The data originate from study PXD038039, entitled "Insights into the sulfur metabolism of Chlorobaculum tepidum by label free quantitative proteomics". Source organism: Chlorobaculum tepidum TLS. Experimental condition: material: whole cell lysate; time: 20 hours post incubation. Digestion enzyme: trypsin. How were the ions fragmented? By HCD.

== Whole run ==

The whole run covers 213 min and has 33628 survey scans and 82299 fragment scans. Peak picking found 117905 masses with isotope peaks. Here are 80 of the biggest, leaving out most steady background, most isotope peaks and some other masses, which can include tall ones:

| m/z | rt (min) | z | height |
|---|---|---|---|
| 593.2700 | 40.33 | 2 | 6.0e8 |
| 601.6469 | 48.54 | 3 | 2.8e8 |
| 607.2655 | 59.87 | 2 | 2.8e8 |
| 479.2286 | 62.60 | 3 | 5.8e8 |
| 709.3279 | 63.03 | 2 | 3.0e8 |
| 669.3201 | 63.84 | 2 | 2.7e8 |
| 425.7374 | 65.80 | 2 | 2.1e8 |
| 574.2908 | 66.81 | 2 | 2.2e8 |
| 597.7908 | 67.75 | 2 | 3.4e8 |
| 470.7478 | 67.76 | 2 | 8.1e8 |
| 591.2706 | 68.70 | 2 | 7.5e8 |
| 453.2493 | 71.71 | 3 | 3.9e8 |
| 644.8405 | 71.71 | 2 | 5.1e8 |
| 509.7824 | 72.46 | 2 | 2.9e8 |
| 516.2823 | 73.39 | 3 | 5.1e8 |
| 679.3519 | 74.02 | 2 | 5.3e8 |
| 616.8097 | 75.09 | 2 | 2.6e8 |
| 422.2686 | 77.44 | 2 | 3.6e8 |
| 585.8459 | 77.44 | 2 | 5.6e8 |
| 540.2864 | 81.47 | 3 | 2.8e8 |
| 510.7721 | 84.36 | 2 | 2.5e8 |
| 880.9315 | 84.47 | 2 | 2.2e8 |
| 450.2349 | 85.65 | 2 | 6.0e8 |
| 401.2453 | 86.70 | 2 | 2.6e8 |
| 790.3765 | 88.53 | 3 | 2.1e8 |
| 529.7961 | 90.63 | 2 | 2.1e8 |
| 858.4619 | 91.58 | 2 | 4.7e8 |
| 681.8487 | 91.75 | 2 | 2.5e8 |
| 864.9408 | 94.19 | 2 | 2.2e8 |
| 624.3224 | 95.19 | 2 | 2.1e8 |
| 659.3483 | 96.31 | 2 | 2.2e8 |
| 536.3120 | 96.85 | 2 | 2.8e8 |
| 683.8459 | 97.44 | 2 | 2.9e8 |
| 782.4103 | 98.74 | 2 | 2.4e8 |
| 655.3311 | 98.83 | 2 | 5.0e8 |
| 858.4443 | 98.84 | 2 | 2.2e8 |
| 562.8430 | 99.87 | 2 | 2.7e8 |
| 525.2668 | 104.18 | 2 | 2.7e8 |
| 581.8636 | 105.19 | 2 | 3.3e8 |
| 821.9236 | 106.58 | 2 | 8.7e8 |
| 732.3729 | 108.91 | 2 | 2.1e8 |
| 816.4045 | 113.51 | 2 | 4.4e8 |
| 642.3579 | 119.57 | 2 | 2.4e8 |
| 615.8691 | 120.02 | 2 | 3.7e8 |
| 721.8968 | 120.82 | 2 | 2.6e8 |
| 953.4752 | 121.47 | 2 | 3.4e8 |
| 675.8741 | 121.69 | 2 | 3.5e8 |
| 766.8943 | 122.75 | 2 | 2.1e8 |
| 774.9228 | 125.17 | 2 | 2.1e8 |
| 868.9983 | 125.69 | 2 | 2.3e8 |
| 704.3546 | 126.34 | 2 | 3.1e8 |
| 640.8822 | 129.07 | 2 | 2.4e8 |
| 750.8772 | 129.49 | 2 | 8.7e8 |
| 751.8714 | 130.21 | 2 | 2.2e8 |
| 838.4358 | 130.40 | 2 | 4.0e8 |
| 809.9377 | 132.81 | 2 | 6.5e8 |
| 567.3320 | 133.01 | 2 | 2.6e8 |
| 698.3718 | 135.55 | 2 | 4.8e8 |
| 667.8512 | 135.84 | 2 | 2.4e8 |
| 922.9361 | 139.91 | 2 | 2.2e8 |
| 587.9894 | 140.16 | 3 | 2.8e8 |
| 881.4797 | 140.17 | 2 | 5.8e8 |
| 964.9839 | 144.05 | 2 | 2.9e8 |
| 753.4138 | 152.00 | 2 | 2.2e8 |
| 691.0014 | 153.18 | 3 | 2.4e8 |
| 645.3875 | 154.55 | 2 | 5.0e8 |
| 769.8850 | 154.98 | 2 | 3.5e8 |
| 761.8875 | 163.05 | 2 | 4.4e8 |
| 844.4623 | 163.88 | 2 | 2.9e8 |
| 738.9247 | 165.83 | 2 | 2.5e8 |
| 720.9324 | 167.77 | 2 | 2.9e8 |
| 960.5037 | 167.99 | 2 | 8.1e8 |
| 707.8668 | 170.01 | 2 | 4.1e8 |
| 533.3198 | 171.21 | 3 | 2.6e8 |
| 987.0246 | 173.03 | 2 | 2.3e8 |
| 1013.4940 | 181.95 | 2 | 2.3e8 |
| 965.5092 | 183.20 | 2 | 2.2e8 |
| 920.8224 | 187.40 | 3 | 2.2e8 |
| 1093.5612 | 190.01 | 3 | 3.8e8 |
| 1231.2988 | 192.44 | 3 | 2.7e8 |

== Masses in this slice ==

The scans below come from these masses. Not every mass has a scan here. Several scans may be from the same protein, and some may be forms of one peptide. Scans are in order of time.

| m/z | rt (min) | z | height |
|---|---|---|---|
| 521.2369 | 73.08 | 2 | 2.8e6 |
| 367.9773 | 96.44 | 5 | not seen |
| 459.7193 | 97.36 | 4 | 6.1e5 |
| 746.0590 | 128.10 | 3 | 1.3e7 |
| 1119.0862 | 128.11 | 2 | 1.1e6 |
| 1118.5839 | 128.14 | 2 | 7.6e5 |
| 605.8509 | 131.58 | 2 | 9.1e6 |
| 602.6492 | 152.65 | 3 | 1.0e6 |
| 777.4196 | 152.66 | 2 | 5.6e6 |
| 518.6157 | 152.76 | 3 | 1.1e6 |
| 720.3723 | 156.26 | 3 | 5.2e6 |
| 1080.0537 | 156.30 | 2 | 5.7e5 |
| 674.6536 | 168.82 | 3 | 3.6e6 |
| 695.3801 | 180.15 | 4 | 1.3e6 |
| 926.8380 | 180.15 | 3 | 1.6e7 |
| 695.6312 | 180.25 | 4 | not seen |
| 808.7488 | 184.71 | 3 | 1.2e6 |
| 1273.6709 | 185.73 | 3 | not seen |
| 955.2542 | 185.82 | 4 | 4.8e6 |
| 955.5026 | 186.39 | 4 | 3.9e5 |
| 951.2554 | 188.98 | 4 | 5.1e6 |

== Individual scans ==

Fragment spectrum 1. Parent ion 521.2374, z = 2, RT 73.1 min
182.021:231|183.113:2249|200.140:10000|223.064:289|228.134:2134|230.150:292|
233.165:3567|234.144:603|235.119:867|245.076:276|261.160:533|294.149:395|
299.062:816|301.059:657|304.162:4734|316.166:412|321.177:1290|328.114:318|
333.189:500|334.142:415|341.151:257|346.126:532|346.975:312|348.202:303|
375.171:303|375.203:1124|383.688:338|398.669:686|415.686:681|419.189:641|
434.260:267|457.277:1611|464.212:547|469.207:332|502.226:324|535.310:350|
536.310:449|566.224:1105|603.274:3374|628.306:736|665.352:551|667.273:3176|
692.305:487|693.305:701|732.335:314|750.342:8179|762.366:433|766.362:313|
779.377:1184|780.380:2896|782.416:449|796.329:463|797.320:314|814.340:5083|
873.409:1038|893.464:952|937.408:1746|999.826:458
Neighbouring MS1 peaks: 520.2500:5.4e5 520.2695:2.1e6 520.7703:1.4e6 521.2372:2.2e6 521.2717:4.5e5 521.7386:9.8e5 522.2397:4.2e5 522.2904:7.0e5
Likeliest peptide: NLFTM[Oxidation]DER (99%)
What each peak is:
- a2, 200.140
- y6-CH4SO, 750.342
- y6, 814.340
- y2, 304.162
- internal LF-CO, 233.165
- y5-CH4SO, 603.274
- y5, 667.273
- b2, 228.134
- b3, 375.203
- y4, 566.224
- y6-H2O^2+, 398.669
- y3, 419.189
- y7^2+, 464.212
- internal LF, 261.160
- y6-H2O, 796.329
- y5^2+, 334.142
- y4-CH4SO, 502.226
- y6-NH3, 797.320
- internal DE, 245.076

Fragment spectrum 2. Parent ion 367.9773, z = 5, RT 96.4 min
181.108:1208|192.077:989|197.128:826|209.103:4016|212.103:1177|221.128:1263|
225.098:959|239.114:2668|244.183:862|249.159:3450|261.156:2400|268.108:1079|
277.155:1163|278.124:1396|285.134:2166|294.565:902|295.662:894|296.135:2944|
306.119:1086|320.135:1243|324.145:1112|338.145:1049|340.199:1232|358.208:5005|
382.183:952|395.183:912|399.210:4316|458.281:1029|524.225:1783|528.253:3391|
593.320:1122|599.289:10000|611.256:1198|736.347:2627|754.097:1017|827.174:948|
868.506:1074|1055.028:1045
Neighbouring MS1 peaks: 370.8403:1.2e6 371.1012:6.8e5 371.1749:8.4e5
Likeliest peptide: SAHWEAIGTFHAEHSR (90%)
What each peak is:
- y5, 599.289
- y3, 399.210
- y4, 528.253
- b3, 296.135
- y6, 736.347
- internal AHWE, 524.225
- b3-H2O, 278.124
- internal HAE-H2O, 320.135
- b5, 611.256
- internal HAE, 338.145
- y3-NH3, 382.183
- internal AHW, 395.183

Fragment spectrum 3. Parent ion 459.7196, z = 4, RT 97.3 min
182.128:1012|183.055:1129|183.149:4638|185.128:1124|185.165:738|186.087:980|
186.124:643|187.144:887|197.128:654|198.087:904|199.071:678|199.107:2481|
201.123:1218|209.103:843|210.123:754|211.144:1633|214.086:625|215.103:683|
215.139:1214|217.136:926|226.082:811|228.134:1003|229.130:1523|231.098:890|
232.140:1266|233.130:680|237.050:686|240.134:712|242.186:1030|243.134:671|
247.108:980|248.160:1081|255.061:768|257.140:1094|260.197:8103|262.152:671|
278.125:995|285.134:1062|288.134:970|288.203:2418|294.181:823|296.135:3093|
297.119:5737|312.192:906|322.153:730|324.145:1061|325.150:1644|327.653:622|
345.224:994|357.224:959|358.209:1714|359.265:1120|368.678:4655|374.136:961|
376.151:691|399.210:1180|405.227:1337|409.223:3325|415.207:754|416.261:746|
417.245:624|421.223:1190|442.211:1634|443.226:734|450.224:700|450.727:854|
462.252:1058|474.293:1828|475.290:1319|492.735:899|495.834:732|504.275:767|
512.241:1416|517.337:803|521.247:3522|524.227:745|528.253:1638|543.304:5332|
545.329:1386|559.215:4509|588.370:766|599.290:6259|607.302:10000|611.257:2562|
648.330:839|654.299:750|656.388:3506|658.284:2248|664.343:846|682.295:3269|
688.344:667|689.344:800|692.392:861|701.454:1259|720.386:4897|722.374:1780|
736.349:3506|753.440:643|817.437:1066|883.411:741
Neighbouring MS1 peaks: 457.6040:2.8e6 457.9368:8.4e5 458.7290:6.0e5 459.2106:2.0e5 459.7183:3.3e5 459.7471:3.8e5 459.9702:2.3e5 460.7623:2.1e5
Same neutral mass as scan 2, at another charge. The peaks in common include that scan's b3, b5, y3, y4, y5 and y6.
Likeliest peptide: SAHWEAIGTFHAEHSR (99%)
What each peak is:
- y5, 599.290
- y6^2+, 368.678
- y9^2+, 521.247
- y6, 736.349
- b6, 682.295
- b3, 296.135
- b5, 611.257
- y4, 528.253
- y7^2+, 442.211
- y9-H2O^2+, 512.241
- y3, 399.210
- b3-H2O, 278.125
- y8^2+, 492.735
- a6, 654.299
- internal AHWE, 524.227
- y7, 883.411
- y2, 262.152

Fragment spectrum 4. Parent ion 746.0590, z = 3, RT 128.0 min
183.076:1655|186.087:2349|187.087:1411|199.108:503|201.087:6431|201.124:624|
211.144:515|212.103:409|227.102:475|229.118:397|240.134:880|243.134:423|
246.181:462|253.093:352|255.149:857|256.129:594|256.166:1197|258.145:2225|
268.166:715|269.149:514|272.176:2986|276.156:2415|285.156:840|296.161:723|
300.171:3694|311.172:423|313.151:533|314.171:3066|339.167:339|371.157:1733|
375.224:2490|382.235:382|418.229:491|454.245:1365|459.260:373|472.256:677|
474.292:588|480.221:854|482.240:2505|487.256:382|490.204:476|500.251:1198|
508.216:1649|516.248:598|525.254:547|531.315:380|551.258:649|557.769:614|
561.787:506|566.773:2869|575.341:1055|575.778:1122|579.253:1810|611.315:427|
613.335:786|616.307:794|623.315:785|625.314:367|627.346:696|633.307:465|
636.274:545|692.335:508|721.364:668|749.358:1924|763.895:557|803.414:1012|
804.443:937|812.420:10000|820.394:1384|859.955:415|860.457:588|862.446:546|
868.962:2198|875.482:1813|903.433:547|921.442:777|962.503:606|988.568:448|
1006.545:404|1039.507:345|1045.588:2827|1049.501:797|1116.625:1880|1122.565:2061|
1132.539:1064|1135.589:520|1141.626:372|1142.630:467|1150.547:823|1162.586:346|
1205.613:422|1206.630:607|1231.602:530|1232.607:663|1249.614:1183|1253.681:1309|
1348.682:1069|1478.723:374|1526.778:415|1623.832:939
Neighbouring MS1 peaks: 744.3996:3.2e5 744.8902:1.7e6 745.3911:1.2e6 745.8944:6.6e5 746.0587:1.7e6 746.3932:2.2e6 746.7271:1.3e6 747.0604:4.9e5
Likeliest peptide: EALWLPGTDHAGIATQTVVEK (99%)
What each peak is:
- y16^2+, 812.420
- b2, 201.087
- internal LW, 300.171
- b3, 314.171
- internal LW-CO, 272.176
- y10, 1045.588
- b4-H2O, 482.240
- y3, 375.224
- y2, 276.156
- y2-H2O, 258.145
- y17^2+, 868.962
- y11, 1116.625
- y8, 875.482
- internal PGTDHA, 579.253
- internal PGTD, 371.157
- b2-H2O, 183.076
- internal PGTDH, 508.216
- internal WLPG, 454.245
- y12, 1253.681
- b4, 500.251
- y5, 575.341
- y16-H2O^2+, 803.414
- y16, 1623.832
- y7, 804.443
- b5, 613.335
- b3-H2O, 296.161
- internal LPG, 268.166
- y12^2+, 627.346
- a4, 472.256
- internal TV, 201.124
- internal PGT, 256.129
- y4, 474.292
- y17-NH3^2+, 860.457
- y15^2+, 763.895
- internal LP, 211.144
- y9, 988.568
- y17-H2O^2+, 859.955
- y15, 1526.778
- internal VE, 229.118
- internal DH, 253.093

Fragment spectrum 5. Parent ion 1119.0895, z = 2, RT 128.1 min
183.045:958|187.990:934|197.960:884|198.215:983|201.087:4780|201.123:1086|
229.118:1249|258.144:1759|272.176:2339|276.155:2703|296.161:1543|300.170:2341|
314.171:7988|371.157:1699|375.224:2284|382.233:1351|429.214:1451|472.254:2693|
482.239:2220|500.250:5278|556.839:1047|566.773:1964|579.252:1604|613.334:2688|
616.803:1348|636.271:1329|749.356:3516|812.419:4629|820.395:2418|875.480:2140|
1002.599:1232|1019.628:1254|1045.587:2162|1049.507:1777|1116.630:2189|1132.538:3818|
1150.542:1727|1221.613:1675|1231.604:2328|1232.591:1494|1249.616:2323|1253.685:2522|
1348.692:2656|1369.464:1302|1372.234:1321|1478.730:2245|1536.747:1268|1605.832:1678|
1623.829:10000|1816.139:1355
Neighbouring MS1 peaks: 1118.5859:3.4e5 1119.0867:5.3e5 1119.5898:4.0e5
Likeliest peptide: EALWLPGTDHAGIATQTVVEK with an M+1 precursor (99%)
What each peak is:
- y16, 1623.829
- b3, 314.171
- b4, 500.250
- b2, 201.087
- y16^2+, 812.419
- y2, 276.155
- a4, 472.254
- b5, 613.334
- y12, 1253.685
- internal LW, 300.170
- internal LW-CO, 272.176
- y3, 375.224
- b4-H2O, 482.239
- y11, 1116.630
- y10, 1045.587
- y8, 875.480
- y2-H2O, 258.144
- internal PGTD, 371.157
- y16-H2O, 1605.832
- internal PGTDHA, 579.252
- b3-H2O, 296.161
- internal VE, 229.118
- internal TV, 201.123

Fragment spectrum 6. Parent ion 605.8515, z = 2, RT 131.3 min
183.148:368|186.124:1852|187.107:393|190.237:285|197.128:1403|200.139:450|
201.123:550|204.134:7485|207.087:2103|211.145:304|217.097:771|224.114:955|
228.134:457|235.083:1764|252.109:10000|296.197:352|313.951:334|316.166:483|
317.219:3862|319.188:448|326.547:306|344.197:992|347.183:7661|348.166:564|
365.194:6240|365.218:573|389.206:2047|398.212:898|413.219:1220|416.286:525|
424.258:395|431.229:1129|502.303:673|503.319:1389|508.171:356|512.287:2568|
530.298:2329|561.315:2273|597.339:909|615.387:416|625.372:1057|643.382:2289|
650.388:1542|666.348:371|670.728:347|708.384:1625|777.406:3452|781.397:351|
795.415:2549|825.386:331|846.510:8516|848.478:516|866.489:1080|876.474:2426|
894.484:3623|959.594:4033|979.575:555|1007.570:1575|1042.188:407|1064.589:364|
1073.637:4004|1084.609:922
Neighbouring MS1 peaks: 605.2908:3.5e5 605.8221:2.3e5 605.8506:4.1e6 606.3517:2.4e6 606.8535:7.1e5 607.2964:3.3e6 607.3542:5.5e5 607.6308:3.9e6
Likeliest peptide: HNLPVFSVIGK (99%)
What each peak is:
- b2, 252.109
- y8, 846.510
- b3-H2O, 347.183
- y2, 204.134
- b3, 365.194
- y9, 959.594
- y10, 1073.637
- y3, 317.219
- b8, 894.484
- b7-H2O, 777.406
- b7, 795.415
- b8-H2O, 876.474
- internal PVFSV, 530.298
- internal PVFSVI, 643.382
- b5, 561.315
- b7-H2O^2+, 389.206
- y2-H2O, 186.124
- b2-NH3, 235.083
- b6, 708.384
- b9, 1007.570
- y6, 650.388
- internal PV, 197.128
- y5, 503.319
- internal PVFS, 431.229
- a8, 866.489
- internal PVF, 344.197
- a2, 224.114
- precursor-NH3^2+, 597.339
- b7^2+, 398.212
- b3-NH3, 348.166
- a9, 979.575
- y4, 416.286
- internal NL, 228.134
- internal NL-CO, 200.139
- internal NLPV, 424.258
- y2-NH3, 187.107
- internal LP-CO, 183.148
- b10, 1064.589
- internal LP, 211.145

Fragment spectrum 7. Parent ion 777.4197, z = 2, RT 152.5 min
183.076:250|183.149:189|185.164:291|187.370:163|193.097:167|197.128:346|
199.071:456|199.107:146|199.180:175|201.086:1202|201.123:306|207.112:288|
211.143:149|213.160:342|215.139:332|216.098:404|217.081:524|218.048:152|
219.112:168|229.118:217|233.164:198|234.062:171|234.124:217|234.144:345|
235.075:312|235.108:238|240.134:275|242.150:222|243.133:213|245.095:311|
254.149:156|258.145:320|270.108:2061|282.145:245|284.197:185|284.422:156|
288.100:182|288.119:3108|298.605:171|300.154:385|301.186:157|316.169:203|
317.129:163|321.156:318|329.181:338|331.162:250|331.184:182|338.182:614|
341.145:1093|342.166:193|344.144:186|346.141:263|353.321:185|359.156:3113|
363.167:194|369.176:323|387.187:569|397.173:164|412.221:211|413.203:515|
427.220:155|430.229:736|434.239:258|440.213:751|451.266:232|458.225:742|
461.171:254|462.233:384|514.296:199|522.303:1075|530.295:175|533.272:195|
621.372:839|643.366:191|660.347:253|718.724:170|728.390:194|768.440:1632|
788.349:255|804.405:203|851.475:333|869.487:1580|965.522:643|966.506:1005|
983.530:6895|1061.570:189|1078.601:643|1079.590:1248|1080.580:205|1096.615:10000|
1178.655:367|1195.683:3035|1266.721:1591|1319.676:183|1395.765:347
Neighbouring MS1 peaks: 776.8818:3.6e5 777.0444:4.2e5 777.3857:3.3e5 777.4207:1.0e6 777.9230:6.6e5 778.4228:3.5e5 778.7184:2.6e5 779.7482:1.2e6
Likeliest peptide: ASEAVINTFVALYR (99%)
What each peak is:
- y9, 1096.615
- y8, 983.530
- b4, 359.156
- b3, 288.119
- y10, 1195.683
- b3-H2O, 270.108
- y6, 768.440
- y11, 1266.721
- y7, 869.487
- y9-NH3, 1079.590
- internal EA, 201.086
- b4-H2O, 341.145
- y4, 522.303
- y8-NH3, 966.506
- y5, 621.372
- b5-H2O, 440.213
- b5, 458.225
- a5, 430.229
- y9-H2O, 1078.601
- y8-H2O, 965.522
- y2, 338.182
- internal SEAV, 387.187
- internal SE, 217.081
- internal SE-H2O, 199.071
- internal NT, 216.098
- internal EAV, 300.154
- internal NTFV, 462.233
- y10-NH3, 1178.655
- y12, 1395.765
- internal VI, 213.160
- internal INT, 329.181
- y7-H2O, 851.475
- y2-NH3, 321.156
- internal VI-CO, 185.164
- y3-NH3, 434.239
- internal EA-H2O, 183.076
- a4, 331.162
- internal EAV-H2O, 282.145
- y3, 451.266
- internal NTF, 363.167
- internal AVI, 284.197

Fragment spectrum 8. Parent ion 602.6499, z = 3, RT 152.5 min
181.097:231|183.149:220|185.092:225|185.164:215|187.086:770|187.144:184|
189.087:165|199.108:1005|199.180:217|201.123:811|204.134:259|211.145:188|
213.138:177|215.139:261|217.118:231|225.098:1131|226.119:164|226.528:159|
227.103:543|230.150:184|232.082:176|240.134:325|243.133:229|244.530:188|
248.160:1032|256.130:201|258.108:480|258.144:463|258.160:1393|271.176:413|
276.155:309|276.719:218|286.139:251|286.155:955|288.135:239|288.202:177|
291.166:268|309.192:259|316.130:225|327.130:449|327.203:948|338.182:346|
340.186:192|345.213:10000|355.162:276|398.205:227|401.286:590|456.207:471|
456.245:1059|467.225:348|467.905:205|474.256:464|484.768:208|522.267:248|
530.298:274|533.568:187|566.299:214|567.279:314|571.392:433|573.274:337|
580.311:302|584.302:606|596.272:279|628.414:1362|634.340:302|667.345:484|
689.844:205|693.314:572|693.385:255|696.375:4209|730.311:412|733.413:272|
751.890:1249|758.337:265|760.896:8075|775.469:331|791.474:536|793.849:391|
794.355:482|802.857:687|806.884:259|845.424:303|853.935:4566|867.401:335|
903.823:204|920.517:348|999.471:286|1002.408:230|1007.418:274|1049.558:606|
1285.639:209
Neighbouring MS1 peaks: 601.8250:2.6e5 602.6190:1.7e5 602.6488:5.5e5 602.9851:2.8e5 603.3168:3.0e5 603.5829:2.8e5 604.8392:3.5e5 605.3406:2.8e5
Likeliest peptide: VWEWREEYGGLILR (99%)
What each peak is:
- y12^2+, 760.896
- y13^2+, 853.935
- y11^2+, 696.375
- a2, 258.160
- y6, 628.414
- y12-H2O^2+, 751.890
- b2, 286.155
- y9, 1049.558
- y3, 401.286
- y7, 791.474
- y5, 571.392
- y2-NH3, 271.176
- y8, 920.517
- y13-NH3^2+, 845.424
- internal WE-CO, 288.135
- internal WE, 316.130
- y2, 288.202

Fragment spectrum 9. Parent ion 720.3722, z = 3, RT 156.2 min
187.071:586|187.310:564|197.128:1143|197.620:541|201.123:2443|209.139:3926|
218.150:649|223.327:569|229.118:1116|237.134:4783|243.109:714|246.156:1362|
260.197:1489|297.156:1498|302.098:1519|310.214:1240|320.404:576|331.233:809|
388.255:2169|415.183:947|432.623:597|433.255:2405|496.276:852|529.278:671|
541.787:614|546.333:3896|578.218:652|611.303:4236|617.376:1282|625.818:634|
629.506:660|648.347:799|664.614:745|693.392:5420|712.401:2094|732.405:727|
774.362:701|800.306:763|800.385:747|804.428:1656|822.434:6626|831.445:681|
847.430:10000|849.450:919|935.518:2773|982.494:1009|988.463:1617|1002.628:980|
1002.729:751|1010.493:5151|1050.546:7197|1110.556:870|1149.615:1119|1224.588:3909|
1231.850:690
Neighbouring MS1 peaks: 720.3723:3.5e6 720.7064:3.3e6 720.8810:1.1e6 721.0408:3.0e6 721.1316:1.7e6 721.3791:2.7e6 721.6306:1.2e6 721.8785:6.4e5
Likeliest peptide: HVPVIADDYVDIEFGTGALK (99%)
What each peak is:
- b8, 847.430
- y10, 1050.546
- y8, 822.434
- y7, 693.392
- b9, 1010.493
- b2, 237.134
- internal PVIADD, 611.303
- a2, 209.139
- b11, 1224.588
- b5, 546.333
- y9, 935.518
- internal DI-CO, 201.123
- b4, 433.255
- y4, 388.255
- y8-H2O, 804.428
- internal ADD, 302.098
- y2, 260.197
- b6, 617.376
- internal PVI, 310.214
- internal VP, 197.128
- y11, 1149.615
- internal DI, 229.118
- a9, 982.494
- internal IADD, 415.183
- internal PVIAD, 496.276
- y3, 331.233
- b7, 732.405
- internal AD, 187.071

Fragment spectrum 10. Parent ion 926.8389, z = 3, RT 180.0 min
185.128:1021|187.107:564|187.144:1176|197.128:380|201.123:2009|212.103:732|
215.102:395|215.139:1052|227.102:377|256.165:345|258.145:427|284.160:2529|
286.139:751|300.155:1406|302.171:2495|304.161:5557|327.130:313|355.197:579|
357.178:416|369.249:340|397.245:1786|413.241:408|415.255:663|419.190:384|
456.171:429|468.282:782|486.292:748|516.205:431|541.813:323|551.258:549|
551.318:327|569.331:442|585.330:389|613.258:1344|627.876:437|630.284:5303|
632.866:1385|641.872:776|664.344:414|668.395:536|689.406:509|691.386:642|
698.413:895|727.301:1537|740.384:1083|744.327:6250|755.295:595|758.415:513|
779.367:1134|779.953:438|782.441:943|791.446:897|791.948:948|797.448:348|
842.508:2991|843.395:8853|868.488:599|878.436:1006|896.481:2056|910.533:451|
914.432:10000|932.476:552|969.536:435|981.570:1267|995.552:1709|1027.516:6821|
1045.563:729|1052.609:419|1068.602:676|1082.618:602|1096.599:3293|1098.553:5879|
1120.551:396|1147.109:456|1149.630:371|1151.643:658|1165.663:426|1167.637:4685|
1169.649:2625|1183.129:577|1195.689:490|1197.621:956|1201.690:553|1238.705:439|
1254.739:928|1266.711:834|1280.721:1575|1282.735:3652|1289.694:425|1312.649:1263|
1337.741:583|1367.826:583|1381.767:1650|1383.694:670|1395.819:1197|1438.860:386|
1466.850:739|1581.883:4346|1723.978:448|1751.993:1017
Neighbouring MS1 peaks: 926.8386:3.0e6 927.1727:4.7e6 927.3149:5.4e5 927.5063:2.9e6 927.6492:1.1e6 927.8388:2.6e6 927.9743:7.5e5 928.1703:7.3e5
Likeliest peptide: SITIATVRPETILADVAIAVNPNDER (99%)
What each peak is:
- y8, 914.432
- y7, 843.395
- y9, 1027.516
- y6, 744.327
- y10, 1098.553
- y2, 304.161
- y5, 630.284
- b15, 1581.883
- b12, 1282.735
- b8, 842.508
- b11, 1169.649
- b3-H2O, 284.160
- b3, 302.171
- b2, 201.123
- b4-H2O, 397.245
- y6-NH3, 727.301
- internal LAD, 300.155
- b12-H2O^2+, 632.866
- y5-NH3, 613.258
- y12, 1312.649
- b13, 1395.819
- internal IT-CO, 187.144
- internal IT, 215.139
- internal IA, 185.128
- b17, 1751.993
- y11, 1197.621
- b15^2+ 13C, 791.948
- b15-H2O^2+, 782.441
- a12, 1254.739
- b15^2+, 791.446
- b13^2+, 698.413
- b5-H2O, 468.282
- b12^2+, 641.872
- internal ADV, 286.139
- b5, 486.292
- b14, 1466.850
- internal NP, 212.103
- b10, 1068.602
- y13, 1383.694
- b4, 415.255
- b11-H2O, 1151.643
- a13, 1367.826
- internal DV-CO, 187.107
- b7-H2O, 668.395
- b13-H2O^2+, 689.406
- y21^2+, 1147.109
- b6-H2O, 569.331
- y4-NH3, 516.205
- internal PNDE, 456.171
- y24^2+, 1289.694
- internal ADVA, 357.178
- b8-NH3^2+, 413.241
- internal DV, 215.102
- b11^2+, 585.330
- a14, 1438.860
- y3, 419.190
- internal IT-H2O, 197.128
- internal PE, 227.102
- internal AIA, 256.165
- internal PND, 327.130

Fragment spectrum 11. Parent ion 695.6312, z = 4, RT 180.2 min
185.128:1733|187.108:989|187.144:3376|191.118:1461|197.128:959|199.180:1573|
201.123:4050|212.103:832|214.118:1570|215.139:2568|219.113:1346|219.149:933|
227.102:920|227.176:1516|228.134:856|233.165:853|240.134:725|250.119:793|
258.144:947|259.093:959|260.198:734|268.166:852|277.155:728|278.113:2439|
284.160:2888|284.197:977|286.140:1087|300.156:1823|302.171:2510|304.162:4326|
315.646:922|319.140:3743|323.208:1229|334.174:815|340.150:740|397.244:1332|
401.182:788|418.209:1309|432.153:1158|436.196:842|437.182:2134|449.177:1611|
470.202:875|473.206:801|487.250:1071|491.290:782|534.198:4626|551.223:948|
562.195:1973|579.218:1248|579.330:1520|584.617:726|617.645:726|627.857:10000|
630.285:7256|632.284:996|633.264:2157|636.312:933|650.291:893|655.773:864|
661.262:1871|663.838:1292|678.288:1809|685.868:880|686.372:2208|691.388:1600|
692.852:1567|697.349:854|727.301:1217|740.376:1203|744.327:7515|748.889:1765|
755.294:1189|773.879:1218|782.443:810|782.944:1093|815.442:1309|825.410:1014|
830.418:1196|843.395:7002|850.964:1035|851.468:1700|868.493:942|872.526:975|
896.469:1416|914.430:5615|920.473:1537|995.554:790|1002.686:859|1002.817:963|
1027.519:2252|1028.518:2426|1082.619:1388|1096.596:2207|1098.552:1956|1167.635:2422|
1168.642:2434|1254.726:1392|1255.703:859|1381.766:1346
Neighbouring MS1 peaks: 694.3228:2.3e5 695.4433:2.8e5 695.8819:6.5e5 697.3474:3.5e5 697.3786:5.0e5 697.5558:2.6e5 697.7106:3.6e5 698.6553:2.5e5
Likeliest peptide: SITIATVRPETILADVAIAVNPNDER with an M+1 precursor (90%)
What each peak is:
- y6, 744.327
- y5, 630.285
- y7, 843.395
- y8, 914.430
- y2, 304.162
- b2, 201.123
- b3-H2O, 284.160
- b3, 302.171
- y9 13C, 1028.518
- y9, 1027.519
- y20^2+, 1096.596
- y10, 1098.552
- internal LAD, 300.156
- y14^2+, 748.889
- y17^2+, 920.473
- b4-H2O, 397.244
- y6-NH3, 727.301
- y14-NH3^2+, 740.376
- b15-H2O^2+ 13C, 782.944
- internal ADV, 286.140
- internal VAI, 284.197
- y5^2+, 315.646
- b15-H2O^2+, 782.443
- y3-H2O, 401.182

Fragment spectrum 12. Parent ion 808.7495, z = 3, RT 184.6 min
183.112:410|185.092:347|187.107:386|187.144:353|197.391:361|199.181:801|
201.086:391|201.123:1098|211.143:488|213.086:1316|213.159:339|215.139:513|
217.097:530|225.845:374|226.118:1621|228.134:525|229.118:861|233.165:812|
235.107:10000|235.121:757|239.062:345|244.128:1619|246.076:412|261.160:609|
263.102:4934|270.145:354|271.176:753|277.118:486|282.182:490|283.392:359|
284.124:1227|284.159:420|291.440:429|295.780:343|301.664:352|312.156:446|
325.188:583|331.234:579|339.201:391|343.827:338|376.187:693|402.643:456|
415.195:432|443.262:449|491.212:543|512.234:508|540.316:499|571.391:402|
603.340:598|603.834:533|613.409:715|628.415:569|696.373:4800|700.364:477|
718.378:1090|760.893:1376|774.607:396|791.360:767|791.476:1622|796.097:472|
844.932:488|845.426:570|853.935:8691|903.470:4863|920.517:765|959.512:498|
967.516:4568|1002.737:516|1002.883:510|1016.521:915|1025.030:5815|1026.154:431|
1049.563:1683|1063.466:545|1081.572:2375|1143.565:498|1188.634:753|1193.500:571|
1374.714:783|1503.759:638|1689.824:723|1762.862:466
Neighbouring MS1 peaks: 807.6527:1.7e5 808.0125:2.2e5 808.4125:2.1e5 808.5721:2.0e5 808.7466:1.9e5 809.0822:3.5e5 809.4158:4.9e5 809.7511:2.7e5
Relative to scan 8, this peptide measures about 618.30 Da heavier. The peaks in common include that scan's y5, y6, y7, y8, y9, y11^2+, y12^2+ and y13^2+.
Likeliest peptide: DFLDKVWEWREEYGGLILR (99%)
What each peak is:
- a2, 235.107
- y13^2+, 853.935
- y16^2+, 1025.030
- b2, 263.102
- y14^2+, 903.470
- y11^2+, 696.373
- y15^2+, 967.516
- y17^2+, 1081.572
- y9, 1049.563
- y7, 791.476
- internal DK, 244.128
- y12^2+, 760.893
- internal LD-CO, 201.123
- b6, 718.378
- y16-NH3^2+, 1016.521
- internal LD, 229.118
- internal FL-CO, 233.165
- y11-NH3, 1374.714
- y8, 920.517
- y2-NH3, 271.176
- y10-NH3, 1188.634
- y13-NH3, 1689.824
- b3, 376.187
- y12-NH3, 1503.759
- internal FL, 261.160
- y10^2+, 603.340
- y13-NH3^2+, 845.426
- y6, 628.415
- b4, 491.212
- internal GGL, 228.134
- y13-H2O^2+, 844.932
- b6-H2O, 700.364
- internal VWE, 415.195
- y5, 571.391

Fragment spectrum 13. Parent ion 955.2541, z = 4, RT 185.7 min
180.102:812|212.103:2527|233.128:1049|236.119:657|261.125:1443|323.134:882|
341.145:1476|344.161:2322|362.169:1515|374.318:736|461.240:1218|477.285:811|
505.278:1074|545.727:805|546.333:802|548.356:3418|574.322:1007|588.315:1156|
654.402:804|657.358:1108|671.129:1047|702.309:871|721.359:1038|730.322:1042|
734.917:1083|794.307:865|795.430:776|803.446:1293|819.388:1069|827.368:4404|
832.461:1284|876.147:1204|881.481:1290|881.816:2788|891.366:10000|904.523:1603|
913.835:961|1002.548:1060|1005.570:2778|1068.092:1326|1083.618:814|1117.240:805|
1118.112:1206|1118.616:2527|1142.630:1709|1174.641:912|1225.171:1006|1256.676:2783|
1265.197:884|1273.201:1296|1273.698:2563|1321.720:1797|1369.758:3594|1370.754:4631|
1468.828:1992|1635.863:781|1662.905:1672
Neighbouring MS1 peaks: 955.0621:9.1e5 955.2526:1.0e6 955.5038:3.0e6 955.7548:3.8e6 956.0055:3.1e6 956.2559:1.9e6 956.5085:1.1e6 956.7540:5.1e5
Likeliest peptide: EGATPYTVLM[Oxidation]PPPNVTGSLTLGHVLNHTLQDIFIR (90%)
What each peak is:
- y11 13C, 1370.754
- y11, 1369.758
- y4, 548.356
- y24^3+ 13C, 881.816
- y10, 1256.676
- y8, 1005.570
- y23^2+ 13C, 1273.698
- y20^2+ 13C, 1118.616
- internal TPY-H2O, 344.161
- y12, 1468.828
- y24^2+, 1321.720
- y9, 1142.630
- y14, 1662.905
- y7, 904.523
- internal TPY, 362.169
- b4-H2O, 341.145
- y23^2+, 1273.201
- y13^2+, 803.446
- y24^3+, 881.481
- internal PYTV, 461.240
- y20^2+, 1118.112
- y12^2+, 734.917
- internal PPPNV, 505.278
- b8, 819.388
- internal PYTVLM[Oxidation], 721.359
- internal PYTVL, 574.322
- y25^3+, 913.835
- b7-H2O, 702.309

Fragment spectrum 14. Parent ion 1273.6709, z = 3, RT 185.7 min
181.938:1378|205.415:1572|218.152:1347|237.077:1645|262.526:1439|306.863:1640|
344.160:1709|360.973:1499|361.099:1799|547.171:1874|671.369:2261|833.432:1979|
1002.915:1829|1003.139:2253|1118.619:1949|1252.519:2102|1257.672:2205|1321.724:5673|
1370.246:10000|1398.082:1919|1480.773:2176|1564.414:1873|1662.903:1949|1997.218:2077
Likeliest peptide: EGATPYTVLM[Oxidation]PPPNVTGSLTLGHVLNHTLQDIFIR with an M+1 precursor (60%)
What each peak is:
- y25^2+, 1370.246
- y24^2+, 1321.724
- y14, 1662.903

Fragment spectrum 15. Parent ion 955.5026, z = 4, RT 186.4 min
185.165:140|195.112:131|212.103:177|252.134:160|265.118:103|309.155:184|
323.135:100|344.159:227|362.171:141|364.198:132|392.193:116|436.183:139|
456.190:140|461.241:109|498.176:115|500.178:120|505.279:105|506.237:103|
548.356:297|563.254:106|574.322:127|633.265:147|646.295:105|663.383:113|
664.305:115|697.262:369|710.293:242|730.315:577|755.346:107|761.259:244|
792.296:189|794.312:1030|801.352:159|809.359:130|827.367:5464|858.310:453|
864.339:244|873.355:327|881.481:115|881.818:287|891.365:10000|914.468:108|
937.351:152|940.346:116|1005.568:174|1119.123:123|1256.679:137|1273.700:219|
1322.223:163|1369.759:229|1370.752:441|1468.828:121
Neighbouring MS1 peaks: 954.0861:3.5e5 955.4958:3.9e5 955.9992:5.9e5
Relative to scan 13, this peptide measures about 0.99 Da heavier. Shared peaks include that scan's y4, y8, y10, y11 and y12. Shifted by that mass, divided by the ion's charge: scan 13's y23^2+ to 1273.700, y24^2+ to 1322.223, y24^3+ to 881.818.
Likeliest peptide: EGATPYTVLM[Oxidation]PPPN[Deamidated]VTGSLTLGHVLNHTLQDIFIR (75%)
What each peak is:
- y25^2+, 1370.752
- y4, 548.356
- y24^3+, 881.818
- y11, 1369.759
- y23^2+, 1273.700
- y8, 1005.568
- y24^2+, 1322.223
- y10, 1256.679
- y12, 1468.828
- y5, 663.383
- b9-H2O, 914.468

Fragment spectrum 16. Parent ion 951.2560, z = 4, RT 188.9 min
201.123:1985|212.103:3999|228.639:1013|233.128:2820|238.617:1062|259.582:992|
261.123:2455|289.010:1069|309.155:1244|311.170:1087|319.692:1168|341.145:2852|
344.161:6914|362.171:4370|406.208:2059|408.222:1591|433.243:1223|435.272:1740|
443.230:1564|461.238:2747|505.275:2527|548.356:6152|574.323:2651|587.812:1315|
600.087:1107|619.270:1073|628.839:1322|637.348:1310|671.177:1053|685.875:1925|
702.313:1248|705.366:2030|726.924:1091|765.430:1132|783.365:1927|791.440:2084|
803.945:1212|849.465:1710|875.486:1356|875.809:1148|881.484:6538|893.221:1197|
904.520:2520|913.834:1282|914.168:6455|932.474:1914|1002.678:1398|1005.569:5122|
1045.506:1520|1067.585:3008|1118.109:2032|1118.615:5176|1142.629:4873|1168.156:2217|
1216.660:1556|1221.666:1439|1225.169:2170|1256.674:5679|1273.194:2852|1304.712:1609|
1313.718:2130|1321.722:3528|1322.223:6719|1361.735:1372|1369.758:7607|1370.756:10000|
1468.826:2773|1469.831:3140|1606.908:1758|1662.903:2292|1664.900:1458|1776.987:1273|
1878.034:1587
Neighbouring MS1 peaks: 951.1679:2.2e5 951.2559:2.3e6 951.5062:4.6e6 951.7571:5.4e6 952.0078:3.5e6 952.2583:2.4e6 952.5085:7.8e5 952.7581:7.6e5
Compared with scan 13, this peptide measures about 15.99 Da lighter. Recurring here: scan 13's y11, y12, y14, y20^2+, y23^2+, y24^2+, y24^3+ and y25^3+.
Likeliest peptide: EGATPYTVLMPPPNVTGSLTLGHVLNHTLQDIFIR (99%)
What each peak is:
- y11 13C, 1370.756
- y11, 1369.758
- internal TPY-H2O, 344.161
- y24^2+ 13C, 1322.223
- y24^3+, 881.484
- y4, 548.356
- y10, 1256.674
- y20^2+ 13C, 1118.615
- y8, 1005.569
- y9, 1142.629
- internal TPY, 362.171
- y24^2+, 1321.722
- y12 13C, 1469.831
- y19^2+, 1067.585
- b4-H2O, 341.145
- y23^2+, 1273.194
- y12, 1468.826
- internal PYTV, 461.238
- internal PYTVL, 574.323
- internal PPPNV, 505.275
- y7, 904.520
- y14, 1662.903
- y6, 791.440
- internal PPPN, 406.208
- y20^2+, 1118.109
- internal PYTVLM, 705.366
- b9, 932.474
- y3, 435.272
- internal PPNV, 408.222
- b10-H2O, 1045.506
- y30-H2O^2+, 1664.900
- y25-NH3^2+, 1361.735
- y10^2+, 628.839
- y25^3+, 913.834
- b7-H2O, 702.313
- internal PPN, 309.155
- internal PNV, 311.170
- b6, 619.270

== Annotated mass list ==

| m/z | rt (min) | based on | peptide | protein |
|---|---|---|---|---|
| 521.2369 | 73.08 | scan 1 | NLFTM[Oxidation]DER | valS |
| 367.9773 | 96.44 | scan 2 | SAHWEAIGTFHAEHSR | valS |
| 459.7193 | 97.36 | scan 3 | SAHWEAIGTFHAEHSR | valS |
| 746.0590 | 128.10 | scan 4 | EALWLPGTDHAGIATQTVVEK | valS |
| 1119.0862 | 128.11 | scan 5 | EALWLPGTDHAGIATQTVVEK with an M+1 precursor | valS |
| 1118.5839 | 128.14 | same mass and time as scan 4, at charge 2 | EALWLPGTDHAGIATQTVVEK | valS |
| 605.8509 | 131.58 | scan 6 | HNLPVFSVIGK | valS |
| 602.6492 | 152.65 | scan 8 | VWEWREEYGGLILR | valS |
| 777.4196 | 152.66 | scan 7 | ASEAVINTFVALYR | valS |
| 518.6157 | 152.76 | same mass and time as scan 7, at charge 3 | ASEAVINTFVALYR | valS |
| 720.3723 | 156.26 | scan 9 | HVPVIADDYVDIEFGTGALK | valS |
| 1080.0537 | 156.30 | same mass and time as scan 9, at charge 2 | HVPVIADDYVDIEFGTGALK | valS |
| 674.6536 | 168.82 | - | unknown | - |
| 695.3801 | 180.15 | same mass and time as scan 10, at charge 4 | SITIATVRPETILADVAIAVNPNDER | valS |
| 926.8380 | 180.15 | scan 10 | SITIATVRPETILADVAIAVNPNDER | valS |
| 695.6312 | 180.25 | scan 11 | SITIATVRPETILADVAIAVNPNDER with an M+1 precursor | valS |
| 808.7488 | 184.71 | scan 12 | DFLDKVWEWREEYGGLILR | valS |
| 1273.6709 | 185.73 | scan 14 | EGATPYTVLM[Oxidation]PPPNVTGSLTLGHVLNHTLQDIFIR with an M+1 precursor (uncertain) | valS, if the peptide is right |
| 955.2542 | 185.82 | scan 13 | EGATPYTVLM[Oxidation]PPPNVTGSLTLGHVLNHTLQDIFIR | valS |
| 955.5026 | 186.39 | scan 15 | EGATPYTVLM[Oxidation]PPPN[Deamidated]VTGSLTLGHVLNHTLQDIFIR (uncertain) | valS, if the peptide is right |
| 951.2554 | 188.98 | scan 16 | EGATPYTVLMPPPNVTGSLTLGHVLNHTLQDIFIR | valS |

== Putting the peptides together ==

- Scans 1, 2, 3, 4, 5, 6, 7, 8, 9, 10, 11, 12, 13 and 16: 10 peptides of Valine--tRNA ligase (valS, Q8KC74). These scans cover residues 24-39, 43-77, 85-105, 121-139, 153-174, 223-248, 265-284 and 300-310 of its 901 residues. Scans 14 and 15 may belong here too.